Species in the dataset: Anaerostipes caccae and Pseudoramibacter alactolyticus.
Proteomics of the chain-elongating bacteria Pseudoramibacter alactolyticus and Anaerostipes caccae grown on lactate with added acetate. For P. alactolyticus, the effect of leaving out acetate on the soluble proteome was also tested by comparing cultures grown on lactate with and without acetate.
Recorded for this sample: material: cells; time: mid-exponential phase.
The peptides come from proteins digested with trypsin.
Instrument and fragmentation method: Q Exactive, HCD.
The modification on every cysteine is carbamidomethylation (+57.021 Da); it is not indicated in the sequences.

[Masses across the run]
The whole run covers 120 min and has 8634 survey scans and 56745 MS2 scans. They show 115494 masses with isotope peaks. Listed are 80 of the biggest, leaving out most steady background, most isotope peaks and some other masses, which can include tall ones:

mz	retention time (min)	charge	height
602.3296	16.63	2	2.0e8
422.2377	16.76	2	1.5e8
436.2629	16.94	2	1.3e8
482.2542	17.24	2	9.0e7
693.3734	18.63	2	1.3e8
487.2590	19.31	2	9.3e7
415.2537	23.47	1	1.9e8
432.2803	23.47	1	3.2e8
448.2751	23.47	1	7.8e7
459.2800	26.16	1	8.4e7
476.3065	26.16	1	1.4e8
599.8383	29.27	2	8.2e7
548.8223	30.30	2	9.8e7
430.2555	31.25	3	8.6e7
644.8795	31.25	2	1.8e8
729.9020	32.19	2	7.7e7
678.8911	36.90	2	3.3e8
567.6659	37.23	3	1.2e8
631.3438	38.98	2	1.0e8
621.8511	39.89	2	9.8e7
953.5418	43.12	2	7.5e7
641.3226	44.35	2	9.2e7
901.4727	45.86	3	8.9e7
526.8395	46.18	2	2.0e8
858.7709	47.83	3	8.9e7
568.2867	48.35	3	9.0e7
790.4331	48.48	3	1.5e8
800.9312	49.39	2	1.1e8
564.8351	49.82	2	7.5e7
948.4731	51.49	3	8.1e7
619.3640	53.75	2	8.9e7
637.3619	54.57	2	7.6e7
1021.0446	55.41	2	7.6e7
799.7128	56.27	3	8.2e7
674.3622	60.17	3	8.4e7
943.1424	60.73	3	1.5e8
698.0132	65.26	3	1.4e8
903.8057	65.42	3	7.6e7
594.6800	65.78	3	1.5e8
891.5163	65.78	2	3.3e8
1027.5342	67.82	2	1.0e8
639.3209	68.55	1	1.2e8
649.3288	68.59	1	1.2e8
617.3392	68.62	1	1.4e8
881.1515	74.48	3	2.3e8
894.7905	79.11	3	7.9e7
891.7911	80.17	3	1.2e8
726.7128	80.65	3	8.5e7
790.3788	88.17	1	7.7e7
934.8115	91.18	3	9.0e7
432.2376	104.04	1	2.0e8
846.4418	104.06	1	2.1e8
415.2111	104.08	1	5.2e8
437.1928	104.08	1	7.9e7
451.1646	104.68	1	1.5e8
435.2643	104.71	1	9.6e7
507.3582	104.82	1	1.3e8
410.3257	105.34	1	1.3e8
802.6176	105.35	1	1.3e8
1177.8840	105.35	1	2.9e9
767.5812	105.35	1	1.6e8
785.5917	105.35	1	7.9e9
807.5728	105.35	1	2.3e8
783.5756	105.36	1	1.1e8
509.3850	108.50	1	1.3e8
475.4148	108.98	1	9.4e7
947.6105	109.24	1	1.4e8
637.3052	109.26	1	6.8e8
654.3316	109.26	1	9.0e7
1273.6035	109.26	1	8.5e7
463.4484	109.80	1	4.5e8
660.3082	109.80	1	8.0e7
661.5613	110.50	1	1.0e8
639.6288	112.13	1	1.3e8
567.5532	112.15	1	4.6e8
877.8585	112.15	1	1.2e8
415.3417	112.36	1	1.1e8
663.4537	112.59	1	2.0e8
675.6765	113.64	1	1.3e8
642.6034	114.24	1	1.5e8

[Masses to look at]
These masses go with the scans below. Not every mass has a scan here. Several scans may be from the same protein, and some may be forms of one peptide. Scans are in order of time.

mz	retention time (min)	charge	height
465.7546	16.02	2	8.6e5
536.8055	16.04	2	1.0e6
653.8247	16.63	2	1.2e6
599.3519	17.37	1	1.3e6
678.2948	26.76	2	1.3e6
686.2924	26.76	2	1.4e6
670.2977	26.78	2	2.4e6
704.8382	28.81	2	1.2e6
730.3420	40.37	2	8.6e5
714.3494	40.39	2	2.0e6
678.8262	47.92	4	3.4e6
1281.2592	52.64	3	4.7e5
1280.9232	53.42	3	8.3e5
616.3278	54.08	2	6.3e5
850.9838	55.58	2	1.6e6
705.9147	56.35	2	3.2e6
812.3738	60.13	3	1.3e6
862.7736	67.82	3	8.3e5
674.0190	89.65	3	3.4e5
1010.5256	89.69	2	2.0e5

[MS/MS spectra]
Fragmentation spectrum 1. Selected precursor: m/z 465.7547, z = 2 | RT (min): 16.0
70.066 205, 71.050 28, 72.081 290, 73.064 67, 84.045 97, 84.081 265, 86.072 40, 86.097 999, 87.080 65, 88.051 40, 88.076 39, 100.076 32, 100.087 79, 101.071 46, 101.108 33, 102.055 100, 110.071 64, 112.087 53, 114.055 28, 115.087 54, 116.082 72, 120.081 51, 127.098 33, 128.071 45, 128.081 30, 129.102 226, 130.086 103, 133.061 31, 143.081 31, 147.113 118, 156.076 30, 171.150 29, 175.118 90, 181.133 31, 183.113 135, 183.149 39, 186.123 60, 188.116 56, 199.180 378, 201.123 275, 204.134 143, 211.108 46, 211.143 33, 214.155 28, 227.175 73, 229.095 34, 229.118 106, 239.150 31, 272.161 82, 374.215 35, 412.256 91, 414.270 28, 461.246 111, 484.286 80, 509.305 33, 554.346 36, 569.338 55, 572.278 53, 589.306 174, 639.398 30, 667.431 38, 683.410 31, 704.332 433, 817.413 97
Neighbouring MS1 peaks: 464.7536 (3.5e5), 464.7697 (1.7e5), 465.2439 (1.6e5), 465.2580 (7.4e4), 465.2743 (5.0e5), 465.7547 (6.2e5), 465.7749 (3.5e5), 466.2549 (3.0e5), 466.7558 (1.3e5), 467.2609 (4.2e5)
Call: LLDQSAQR
Probability correct: 99%
From: Small ribosomal subunit protein uS10 (rpsJ, E6MHM7)
Annotated peaks: 175.12: y1, 374.22: y3, 461.25: y4, 589.31: y5, 704.33: y6, 817.41: y7, 227.18: b2, 572.28: y5-NH3, 199.18: a2, 84.05: Imm-Q-NH3, 86.10: Imm-L/I, 101.07: Imm-Q, 112.09: Imm-R-NH3

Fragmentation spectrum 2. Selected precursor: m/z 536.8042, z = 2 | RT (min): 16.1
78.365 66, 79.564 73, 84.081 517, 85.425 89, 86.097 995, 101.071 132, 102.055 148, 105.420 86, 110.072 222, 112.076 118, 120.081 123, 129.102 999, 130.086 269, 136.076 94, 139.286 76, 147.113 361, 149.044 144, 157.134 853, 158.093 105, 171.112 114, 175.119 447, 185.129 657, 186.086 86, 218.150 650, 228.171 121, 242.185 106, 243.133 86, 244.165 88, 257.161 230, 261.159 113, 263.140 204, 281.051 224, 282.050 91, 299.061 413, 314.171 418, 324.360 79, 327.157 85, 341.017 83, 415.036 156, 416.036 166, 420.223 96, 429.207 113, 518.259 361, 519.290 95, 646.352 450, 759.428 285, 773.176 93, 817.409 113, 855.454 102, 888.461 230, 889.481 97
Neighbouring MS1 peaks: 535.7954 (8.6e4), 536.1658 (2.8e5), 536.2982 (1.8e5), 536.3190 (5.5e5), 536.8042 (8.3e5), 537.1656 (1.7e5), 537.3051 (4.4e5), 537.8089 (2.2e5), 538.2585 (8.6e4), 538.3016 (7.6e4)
Call: ALEIKGQDAK
Probability correct: 99%
From: Uncharacterized protein (HMP0721_1535, E6MHQ0)
Annotated peaks: 147.11: y1, 218.15: y2, 518.26: y5, 646.35: y6, 759.43: y7, 185.13: b2, 314.17: b3, 855.45: b8, 129.10: y1-H2O, 130.09: y1-NH3, 157.13: a2, 158.09: int GQ-CO, 186.09: int GQ, 242.19: int IK, 243.13: int LE, 429.21: int KGQD, 84.08: Imm-K-NH3, 86.10: Imm-L/I, 101.07: Imm-Q, 102.06: Imm-E

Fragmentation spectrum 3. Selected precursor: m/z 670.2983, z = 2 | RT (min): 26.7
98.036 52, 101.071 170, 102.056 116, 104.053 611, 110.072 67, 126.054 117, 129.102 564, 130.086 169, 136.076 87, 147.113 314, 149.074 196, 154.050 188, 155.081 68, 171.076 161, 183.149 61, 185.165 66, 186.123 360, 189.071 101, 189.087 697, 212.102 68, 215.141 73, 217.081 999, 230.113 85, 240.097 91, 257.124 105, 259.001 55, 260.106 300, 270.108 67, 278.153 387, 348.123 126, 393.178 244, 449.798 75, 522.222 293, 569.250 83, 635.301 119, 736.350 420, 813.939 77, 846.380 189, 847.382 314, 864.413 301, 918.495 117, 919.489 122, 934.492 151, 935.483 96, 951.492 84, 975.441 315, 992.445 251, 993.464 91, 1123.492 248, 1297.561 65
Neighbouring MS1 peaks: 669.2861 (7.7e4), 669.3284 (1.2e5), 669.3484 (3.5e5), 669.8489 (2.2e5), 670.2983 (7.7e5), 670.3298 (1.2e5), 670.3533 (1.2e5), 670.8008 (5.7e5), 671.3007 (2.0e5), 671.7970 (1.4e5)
Call: SEMQQTIEDMK
Probability correct: 99%
From: Uncharacterized protein (HMP0721_1535, E6MHQ0)
Annotated peaks: 147.11: y1, 278.15: y2, 393.18: y3, 522.22: y4, 635.30: y5, 736.35: y6, 864.41: y7, 1123.49: y9, 217.08: b2, 348.12: b3, 129.10: y1-H2O, 130.09: y1-NH3, 847.38: y7-NH3, 975.44: y8-NH3, 189.09: a2, 212.10: int QT-H2O, 215.14: int TI, 230.11: int QT, 257.12: int QQ, 260.11: int MQ, 101.07: Imm-Q, 102.06: Imm-E, 104.05: Imm-M

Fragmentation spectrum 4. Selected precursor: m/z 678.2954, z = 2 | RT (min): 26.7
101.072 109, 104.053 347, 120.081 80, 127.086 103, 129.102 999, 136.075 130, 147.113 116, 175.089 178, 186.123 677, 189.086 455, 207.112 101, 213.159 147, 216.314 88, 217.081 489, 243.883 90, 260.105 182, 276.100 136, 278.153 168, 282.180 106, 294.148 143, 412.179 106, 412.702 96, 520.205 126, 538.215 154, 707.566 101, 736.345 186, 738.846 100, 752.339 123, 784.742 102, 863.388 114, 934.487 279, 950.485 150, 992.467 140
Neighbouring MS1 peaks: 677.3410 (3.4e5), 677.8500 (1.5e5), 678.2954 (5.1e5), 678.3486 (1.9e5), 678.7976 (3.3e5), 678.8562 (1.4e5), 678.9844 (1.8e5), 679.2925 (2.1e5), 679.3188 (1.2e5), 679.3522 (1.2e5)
Against scan 3, this peptide measures about 15.99 Da heavier. Recurring here: that scan's b2 and y1. Moved by the same mass: that scan's y2 to 294.15, y4 to 538.22, y6 to 752.34.
Call: SEMQQTIEDM[+15.9949]K
Probability correct: 95%
From: Uncharacterized protein (HMP0721_1535, E6MHQ0)
Annotated peaks: 147.11: y1, 294.15: y2, 538.22: y4, 752.34: y6, 217.08: b2, 129.10: y1-H2O, 520.21: y4-H2O, 863.39: y7-NH3, 189.09: a2, 101.07: Imm-Q, 104.05: Imm-M

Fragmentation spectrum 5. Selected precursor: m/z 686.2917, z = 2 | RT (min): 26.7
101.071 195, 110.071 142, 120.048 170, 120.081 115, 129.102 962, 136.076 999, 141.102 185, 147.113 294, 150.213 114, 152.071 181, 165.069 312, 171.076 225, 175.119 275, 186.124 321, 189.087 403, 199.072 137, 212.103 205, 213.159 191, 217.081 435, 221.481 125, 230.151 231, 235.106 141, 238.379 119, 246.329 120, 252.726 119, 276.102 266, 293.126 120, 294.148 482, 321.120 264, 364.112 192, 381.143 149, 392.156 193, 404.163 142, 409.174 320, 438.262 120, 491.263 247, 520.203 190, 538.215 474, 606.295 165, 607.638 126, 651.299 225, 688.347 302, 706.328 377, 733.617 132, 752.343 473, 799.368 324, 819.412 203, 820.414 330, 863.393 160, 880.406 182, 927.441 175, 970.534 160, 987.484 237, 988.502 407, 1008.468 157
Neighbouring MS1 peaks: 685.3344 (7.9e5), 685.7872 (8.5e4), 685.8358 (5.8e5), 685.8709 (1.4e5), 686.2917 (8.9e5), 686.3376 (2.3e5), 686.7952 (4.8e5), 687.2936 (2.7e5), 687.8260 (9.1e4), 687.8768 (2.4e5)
Compared with scan 4, the neutral mass is about 15.99 Da heavier. The peaks in common include scan 4's b2, y1, y2, y4 and y6.
Call: SEM[+15.9949]QQTIEDM[+15.9949]K
Probability correct: 99%
From: Uncharacterized protein (HMP0721_1535, E6MHQ0)
Annotated peaks: 147.11: y1, 294.15: y2, 409.17: y3, 538.22: y4, 651.30: y5, 752.34: y6, 880.41: y7, 1008.47: y8, 217.08: b2, 364.11: b3, 129.10: y1-H2O, 230.15: y2-CH4SO, 520.20: y4-H2O, 688.35: y6-CH4SO, 199.07: b2-H2O, 189.09: a2, 101.07: Imm-Q

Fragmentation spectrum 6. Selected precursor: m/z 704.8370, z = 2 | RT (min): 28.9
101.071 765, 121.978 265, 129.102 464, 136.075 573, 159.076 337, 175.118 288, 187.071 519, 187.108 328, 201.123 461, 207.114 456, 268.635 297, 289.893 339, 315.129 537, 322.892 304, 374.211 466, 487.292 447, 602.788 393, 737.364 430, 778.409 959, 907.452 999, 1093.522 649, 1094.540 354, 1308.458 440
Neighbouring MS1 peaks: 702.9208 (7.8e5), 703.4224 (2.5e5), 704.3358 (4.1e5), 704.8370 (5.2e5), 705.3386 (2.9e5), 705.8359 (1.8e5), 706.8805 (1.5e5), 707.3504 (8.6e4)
Call: ADQWEYQIQAR selected as M+1
Probability correct: 99%
From: Uncharacterized protein (HMP0721_1535, E6MHQ0)
Annotated peaks: 175.12: y1, 374.21: y3, 487.29: y4, 778.41: y6, 907.45: y7, 1093.52: y8, 187.07: b2, 315.13: b3, 602.79: y9-NH3(2+), 159.08: a2, 101.07: Imm-Q, 136.08: Imm-Y

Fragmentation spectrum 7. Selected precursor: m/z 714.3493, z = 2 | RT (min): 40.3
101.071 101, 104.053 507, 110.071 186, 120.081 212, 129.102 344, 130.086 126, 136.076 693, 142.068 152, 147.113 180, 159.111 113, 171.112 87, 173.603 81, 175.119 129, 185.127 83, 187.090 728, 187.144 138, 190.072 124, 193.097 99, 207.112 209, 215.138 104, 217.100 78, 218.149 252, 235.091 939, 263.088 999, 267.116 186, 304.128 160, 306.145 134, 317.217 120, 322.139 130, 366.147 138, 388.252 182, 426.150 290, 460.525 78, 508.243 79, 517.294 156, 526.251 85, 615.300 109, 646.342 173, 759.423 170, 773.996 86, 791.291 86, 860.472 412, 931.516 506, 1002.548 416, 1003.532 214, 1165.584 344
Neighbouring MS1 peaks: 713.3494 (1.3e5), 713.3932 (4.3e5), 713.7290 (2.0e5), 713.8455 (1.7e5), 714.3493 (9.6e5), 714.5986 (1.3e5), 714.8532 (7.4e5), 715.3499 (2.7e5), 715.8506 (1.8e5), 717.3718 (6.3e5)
Call: MMYAATIEEAVAK
Probability correct: 99%
From: Uncharacterized protein (HMP0721_1535, E6MHQ0)
Annotated peaks: 147.11: y1, 218.15: y2, 317.22: y3, 388.25: y4, 517.29: y5, 646.34: y6, 759.42: y7, 860.47: y8, 931.52: y9, 1002.55: y10, 263.09: b2, 426.15: b3, 129.10: y1-H2O, 130.09: y1-NH3, 235.09: a2, 171.11: int AV, 187.14: int TI-CO, 215.14: int TI, 306.15: int YAA, 366.15: int MYA, 104.05: Imm-M, 136.08: Imm-Y

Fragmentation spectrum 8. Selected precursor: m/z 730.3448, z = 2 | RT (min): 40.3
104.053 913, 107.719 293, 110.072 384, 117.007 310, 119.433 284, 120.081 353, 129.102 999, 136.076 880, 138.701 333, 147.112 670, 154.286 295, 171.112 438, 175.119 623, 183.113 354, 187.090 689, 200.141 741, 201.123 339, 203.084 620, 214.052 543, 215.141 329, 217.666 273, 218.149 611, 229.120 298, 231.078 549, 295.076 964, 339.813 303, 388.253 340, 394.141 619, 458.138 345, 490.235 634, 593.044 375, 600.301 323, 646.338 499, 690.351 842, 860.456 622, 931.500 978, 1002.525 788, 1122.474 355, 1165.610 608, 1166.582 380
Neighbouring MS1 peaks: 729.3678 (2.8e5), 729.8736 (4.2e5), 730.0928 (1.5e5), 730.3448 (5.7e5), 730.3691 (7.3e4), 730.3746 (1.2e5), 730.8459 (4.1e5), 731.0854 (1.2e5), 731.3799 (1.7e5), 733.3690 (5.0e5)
Compared with scan 7, the neutral mass is about 31.99 Da heavier. Recurring here: scan 7's y1, y2, y4, y6, y8, y9 and y10. Moved by the same mass: that scan's b2 to 295.08, b3 to 458.14.
Call: M[+15.9949]M[+15.9949]YAATIEEAVAK
Probability correct: 99%
From: Uncharacterized protein (HMP0721_1535, E6MHQ0)
Annotated peaks: 147.11: y1, 218.15: y2, 388.25: y4, 646.34: y6, 860.46: y8, 931.50: y9, 1002.53: y10, 1165.61: y11, 295.08: b2, 458.14: b3, 129.10: y1-H2O, 201.12: y2-NH3, 231.08: b2-CH4SO, 394.14: b3-CH4SO, 104.05: Imm-M, 136.08: Imm-Y

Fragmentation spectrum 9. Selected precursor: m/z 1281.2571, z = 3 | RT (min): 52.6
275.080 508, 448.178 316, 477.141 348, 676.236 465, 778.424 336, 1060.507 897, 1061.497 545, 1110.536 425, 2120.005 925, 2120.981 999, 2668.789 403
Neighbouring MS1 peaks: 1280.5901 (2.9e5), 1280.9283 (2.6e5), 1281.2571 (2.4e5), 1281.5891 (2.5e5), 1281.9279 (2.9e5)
Call: NCDSAQSLM[+15.9949]DEILQVPQEETKADQWEYQIQAR selected as M+2
Probability correct: 60%
From: Uncharacterized protein (HMP0721_1535, E6MHQ0), if the peptide is right
Annotated peaks: 778.42: y6, 2120.01: y17, 1060.51: y17(2+), 275.08: b2, 477.14: b4, 676.24: b6

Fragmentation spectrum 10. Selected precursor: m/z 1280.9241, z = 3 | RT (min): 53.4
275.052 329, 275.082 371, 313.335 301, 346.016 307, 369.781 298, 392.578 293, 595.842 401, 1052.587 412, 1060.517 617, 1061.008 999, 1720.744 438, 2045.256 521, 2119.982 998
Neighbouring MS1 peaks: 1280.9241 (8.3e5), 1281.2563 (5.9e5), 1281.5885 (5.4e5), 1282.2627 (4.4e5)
Call: NCDSAQSLM[+15.9949]DEILQVPQEETKADQWEYQIQAR selected as M+1
Probability correct: 60%
From: Uncharacterized protein (HMP0721_1535, E6MHQ0), if the peptide is right
Annotated peaks: 2119.98: y17, 1060.52: y17(2+), 275.08: b2, 1720.74: b15

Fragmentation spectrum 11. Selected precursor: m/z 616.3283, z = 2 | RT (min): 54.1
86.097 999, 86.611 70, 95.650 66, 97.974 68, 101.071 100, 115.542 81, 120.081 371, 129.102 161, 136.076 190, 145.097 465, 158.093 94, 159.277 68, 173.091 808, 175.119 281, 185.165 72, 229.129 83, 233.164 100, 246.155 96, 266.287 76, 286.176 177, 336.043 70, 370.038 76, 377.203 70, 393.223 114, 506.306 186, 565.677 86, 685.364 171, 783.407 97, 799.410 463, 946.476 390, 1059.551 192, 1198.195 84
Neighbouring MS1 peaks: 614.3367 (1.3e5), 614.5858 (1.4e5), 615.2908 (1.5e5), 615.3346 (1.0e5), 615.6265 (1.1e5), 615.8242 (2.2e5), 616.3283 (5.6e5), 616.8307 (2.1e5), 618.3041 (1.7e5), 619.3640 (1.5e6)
Call: TALVWNDEKR
Probability correct: 90%
From: AMP-binding enzyme (HMP0721_1425, E6MHE0)
Annotated peaks: 175.12: y1, 946.48: y7, 1059.55: y8, 173.09: b2, 286.18: b3, 685.36: b6, 158.09: y1-NH3, 145.10: a2, 86.10: Imm-L/I

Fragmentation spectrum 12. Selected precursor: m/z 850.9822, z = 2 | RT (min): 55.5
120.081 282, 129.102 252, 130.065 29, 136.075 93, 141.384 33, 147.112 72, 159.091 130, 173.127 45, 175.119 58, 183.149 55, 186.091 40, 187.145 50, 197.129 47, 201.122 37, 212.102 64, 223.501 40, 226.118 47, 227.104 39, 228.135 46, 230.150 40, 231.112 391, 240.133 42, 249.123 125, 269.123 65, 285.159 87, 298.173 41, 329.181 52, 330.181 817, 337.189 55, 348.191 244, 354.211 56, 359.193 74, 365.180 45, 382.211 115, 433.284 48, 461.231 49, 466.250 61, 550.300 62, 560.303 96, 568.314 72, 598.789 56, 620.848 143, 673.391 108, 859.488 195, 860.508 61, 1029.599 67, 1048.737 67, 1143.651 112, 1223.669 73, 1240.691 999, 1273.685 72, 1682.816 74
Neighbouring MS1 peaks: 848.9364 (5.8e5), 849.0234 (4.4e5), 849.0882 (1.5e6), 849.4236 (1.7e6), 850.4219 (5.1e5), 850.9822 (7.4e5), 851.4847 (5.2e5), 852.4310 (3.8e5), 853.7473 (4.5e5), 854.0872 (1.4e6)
Call: FTVIPNGISVIVNEAK
Probability correct: 99%
From: Uncharacterized protein (HMP0721_1535, E6MHQ0)
Annotated peaks: 147.11: y1, 461.23: y4, 560.30: y5, 673.39: y6, 859.49: y8, 1029.60: y10, 1240.69: y12, 620.85: y12(2+), 249.12: b2, 348.19: b3, 129.10: y1-H2O, 201.12: y2-NH3, 329.18: y3-H2O, 1223.67: y12-NH3, 231.11: b2-H2O, 330.18: b3-H2O, 212.10: int PN, 269.12: int PNG, 382.21: int IPNG, 120.08: Imm-F

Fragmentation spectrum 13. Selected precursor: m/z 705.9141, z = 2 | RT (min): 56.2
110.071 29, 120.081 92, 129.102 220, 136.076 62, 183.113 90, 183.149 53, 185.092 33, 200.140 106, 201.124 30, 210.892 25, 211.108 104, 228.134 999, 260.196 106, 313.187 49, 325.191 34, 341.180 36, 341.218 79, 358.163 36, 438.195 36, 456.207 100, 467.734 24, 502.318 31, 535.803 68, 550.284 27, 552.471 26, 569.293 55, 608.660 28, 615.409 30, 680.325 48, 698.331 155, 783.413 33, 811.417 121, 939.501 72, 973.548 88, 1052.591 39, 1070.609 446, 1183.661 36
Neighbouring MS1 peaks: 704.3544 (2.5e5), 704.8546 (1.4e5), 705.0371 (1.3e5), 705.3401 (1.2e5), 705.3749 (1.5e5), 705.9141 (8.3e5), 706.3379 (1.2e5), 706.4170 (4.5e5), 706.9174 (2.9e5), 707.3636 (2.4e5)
Call: LNLPSGVDIEIKL
Probability correct: 99%
From: Small ribosomal subunit protein uS10 (rpsJ, E6MHM7)
Annotated peaks: 260.20: y2, 502.32: y4, 615.41: y5, 973.55: y9, 1070.61: y10, 535.80: y10(2+), 228.13: b2, 341.22: b3, 1052.59: y10-H2O, 211.11: b2-NH3, 200.14: a2, 185.09: int PS, 341.18: int PSGV, 358.16: int DIE, 456.21: int PSGVD, 569.29: int PSGVDI

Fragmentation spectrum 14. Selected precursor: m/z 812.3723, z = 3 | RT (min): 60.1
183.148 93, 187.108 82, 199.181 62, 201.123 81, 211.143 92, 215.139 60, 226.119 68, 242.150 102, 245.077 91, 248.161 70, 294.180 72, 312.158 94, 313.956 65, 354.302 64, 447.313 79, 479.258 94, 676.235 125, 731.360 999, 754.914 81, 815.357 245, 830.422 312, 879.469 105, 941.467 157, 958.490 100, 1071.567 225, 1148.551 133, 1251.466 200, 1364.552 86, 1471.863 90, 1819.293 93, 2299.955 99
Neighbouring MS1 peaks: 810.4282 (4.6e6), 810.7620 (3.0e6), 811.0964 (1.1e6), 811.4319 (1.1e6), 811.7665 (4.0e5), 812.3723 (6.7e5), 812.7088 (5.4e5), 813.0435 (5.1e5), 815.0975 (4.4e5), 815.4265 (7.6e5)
Call: NCDSAQSLMDEILQVPQEETK
Probability correct: 90%
From: Uncharacterized protein (HMP0721_1535, E6MHQ0)
Annotated peaks: 248.16: y2, 731.36: y6, 830.42: y7, 958.49: y8, 1071.57: y9, 676.24: b6, 1251.47: b11, 1364.55: b12, 941.47: y8-NH3, 201.12: int SL, 226.12: int PQ, 242.15: int LQ, 245.08: int DE

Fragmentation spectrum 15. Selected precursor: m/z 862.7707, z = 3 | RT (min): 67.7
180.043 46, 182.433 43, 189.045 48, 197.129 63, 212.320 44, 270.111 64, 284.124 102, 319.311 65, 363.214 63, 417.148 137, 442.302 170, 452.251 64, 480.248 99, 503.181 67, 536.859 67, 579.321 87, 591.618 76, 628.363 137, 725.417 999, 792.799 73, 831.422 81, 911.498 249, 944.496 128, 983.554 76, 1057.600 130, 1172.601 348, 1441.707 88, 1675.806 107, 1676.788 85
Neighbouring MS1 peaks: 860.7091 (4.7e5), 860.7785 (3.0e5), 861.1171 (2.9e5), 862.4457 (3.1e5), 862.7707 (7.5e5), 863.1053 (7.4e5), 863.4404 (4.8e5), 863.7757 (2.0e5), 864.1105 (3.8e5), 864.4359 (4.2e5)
Call: AFQFLSHILDPDGYAWPGEPVVK
Probability correct: 90%
From: Putative cyclase (HMP0721_0502, E6MET0)
Annotated peaks: 442.30: y4, 628.36: y6, 725.42: y7, 363.21: y7(2+), 911.50: y8, 831.42: b7, 944.50: b8, 1172.60: b10, 1441.71: b13, 1675.81: b15, 197.13: int PV, 284.12: int PGE

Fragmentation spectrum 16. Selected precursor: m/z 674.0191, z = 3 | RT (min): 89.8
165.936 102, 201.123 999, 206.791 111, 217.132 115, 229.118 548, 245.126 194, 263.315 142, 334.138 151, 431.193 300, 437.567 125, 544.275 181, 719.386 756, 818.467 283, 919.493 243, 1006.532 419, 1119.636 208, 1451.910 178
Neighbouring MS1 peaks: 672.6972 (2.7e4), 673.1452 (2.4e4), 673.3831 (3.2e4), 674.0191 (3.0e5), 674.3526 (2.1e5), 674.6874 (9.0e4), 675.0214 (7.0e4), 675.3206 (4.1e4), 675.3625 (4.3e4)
Call: DLEPFADILSTVSCALIR
Probability correct: 90%
From: Putative cyclase (HMP0721_0502, E6MET0)
Annotated peaks: 719.39: y6, 818.47: y7, 919.49: y8, 1006.53: y9, 1119.64: y10, 229.12: b2, 201.12: a2, 217.13: int PF-CO, 245.13: int PF, 334.14: int FAD, 431.19: int PFAD, 544.28: int PFADI

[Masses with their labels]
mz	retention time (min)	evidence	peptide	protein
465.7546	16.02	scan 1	LLDQSAQR	rpsJ
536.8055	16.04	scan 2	ALEIKGQDAK	Uncharacterized protein (E6MHQ0)
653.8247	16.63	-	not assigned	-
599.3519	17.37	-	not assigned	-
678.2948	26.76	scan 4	SEMQQTIEDM[+15.9949]K	Uncharacterized protein (E6MHQ0)
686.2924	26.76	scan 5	SEM[+15.9949]QQTIEDM[+15.9949]K	Uncharacterized protein (E6MHQ0)
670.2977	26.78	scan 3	SEMQQTIEDMK	Uncharacterized protein (E6MHQ0)
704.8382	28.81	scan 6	ADQWEYQIQAR selected as M+1	Uncharacterized protein (E6MHQ0)
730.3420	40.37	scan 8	M[+15.9949]M[+15.9949]YAATIEEAVAK	Uncharacterized protein (E6MHQ0)
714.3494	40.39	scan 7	MMYAATIEEAVAK	Uncharacterized protein (E6MHQ0)
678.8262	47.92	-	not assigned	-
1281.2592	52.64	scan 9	NCDSAQSLM[+15.9949]DEILQVPQEETKADQWEYQIQAR selected as M+2 (uncertain)	Uncharacterized protein (E6MHQ0), if the peptide is right
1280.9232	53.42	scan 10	NCDSAQSLM[+15.9949]DEILQVPQEETKADQWEYQIQAR selected as M+1 (uncertain)	Uncharacterized protein (E6MHQ0), if the peptide is right
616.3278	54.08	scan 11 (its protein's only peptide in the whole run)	TALVWNDEKR	AMP-binding enzyme (E6MHE0) (rests on one peptide)
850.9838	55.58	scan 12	FTVIPNGISVIVNEAK	Uncharacterized protein (E6MHQ0)
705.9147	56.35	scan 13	LNLPSGVDIEIKL	rpsJ
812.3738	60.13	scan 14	NCDSAQSLMDEILQVPQEETK	Uncharacterized protein (E6MHQ0)
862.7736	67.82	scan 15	AFQFLSHILDPDGYAWPGEPVVK	Putative cyclase (E6MET0)
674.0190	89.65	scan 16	DLEPFADILSTVSCALIR	Putative cyclase (E6MET0)
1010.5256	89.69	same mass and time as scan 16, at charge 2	DLEPFADILSTVSCALIR	Putative cyclase (E6MET0)

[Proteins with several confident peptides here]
- Scans 1 and 13: 2 peptides of Small ribosomal subunit protein uS10 (rpsJ, E6MHM7). These scans cover residues 35-42 and 108-120 of its 120 residues.
- Scans 2, 3, 4, 5, 6, 7, 8, 12 and 14: 6 peptides of Uncharacterized protein (HMP0721_1535, E6MHQ0). These scans cover residues 333-364 and 377-426 of its 426 residues. Scans 9 and 10 may belong here too.
- Scans 15 and 16: 2 peptides of Putative cyclase (HMP0721_0502, E6MET0). These scans cover residues 2-24 and 95-112 of its 230 residues.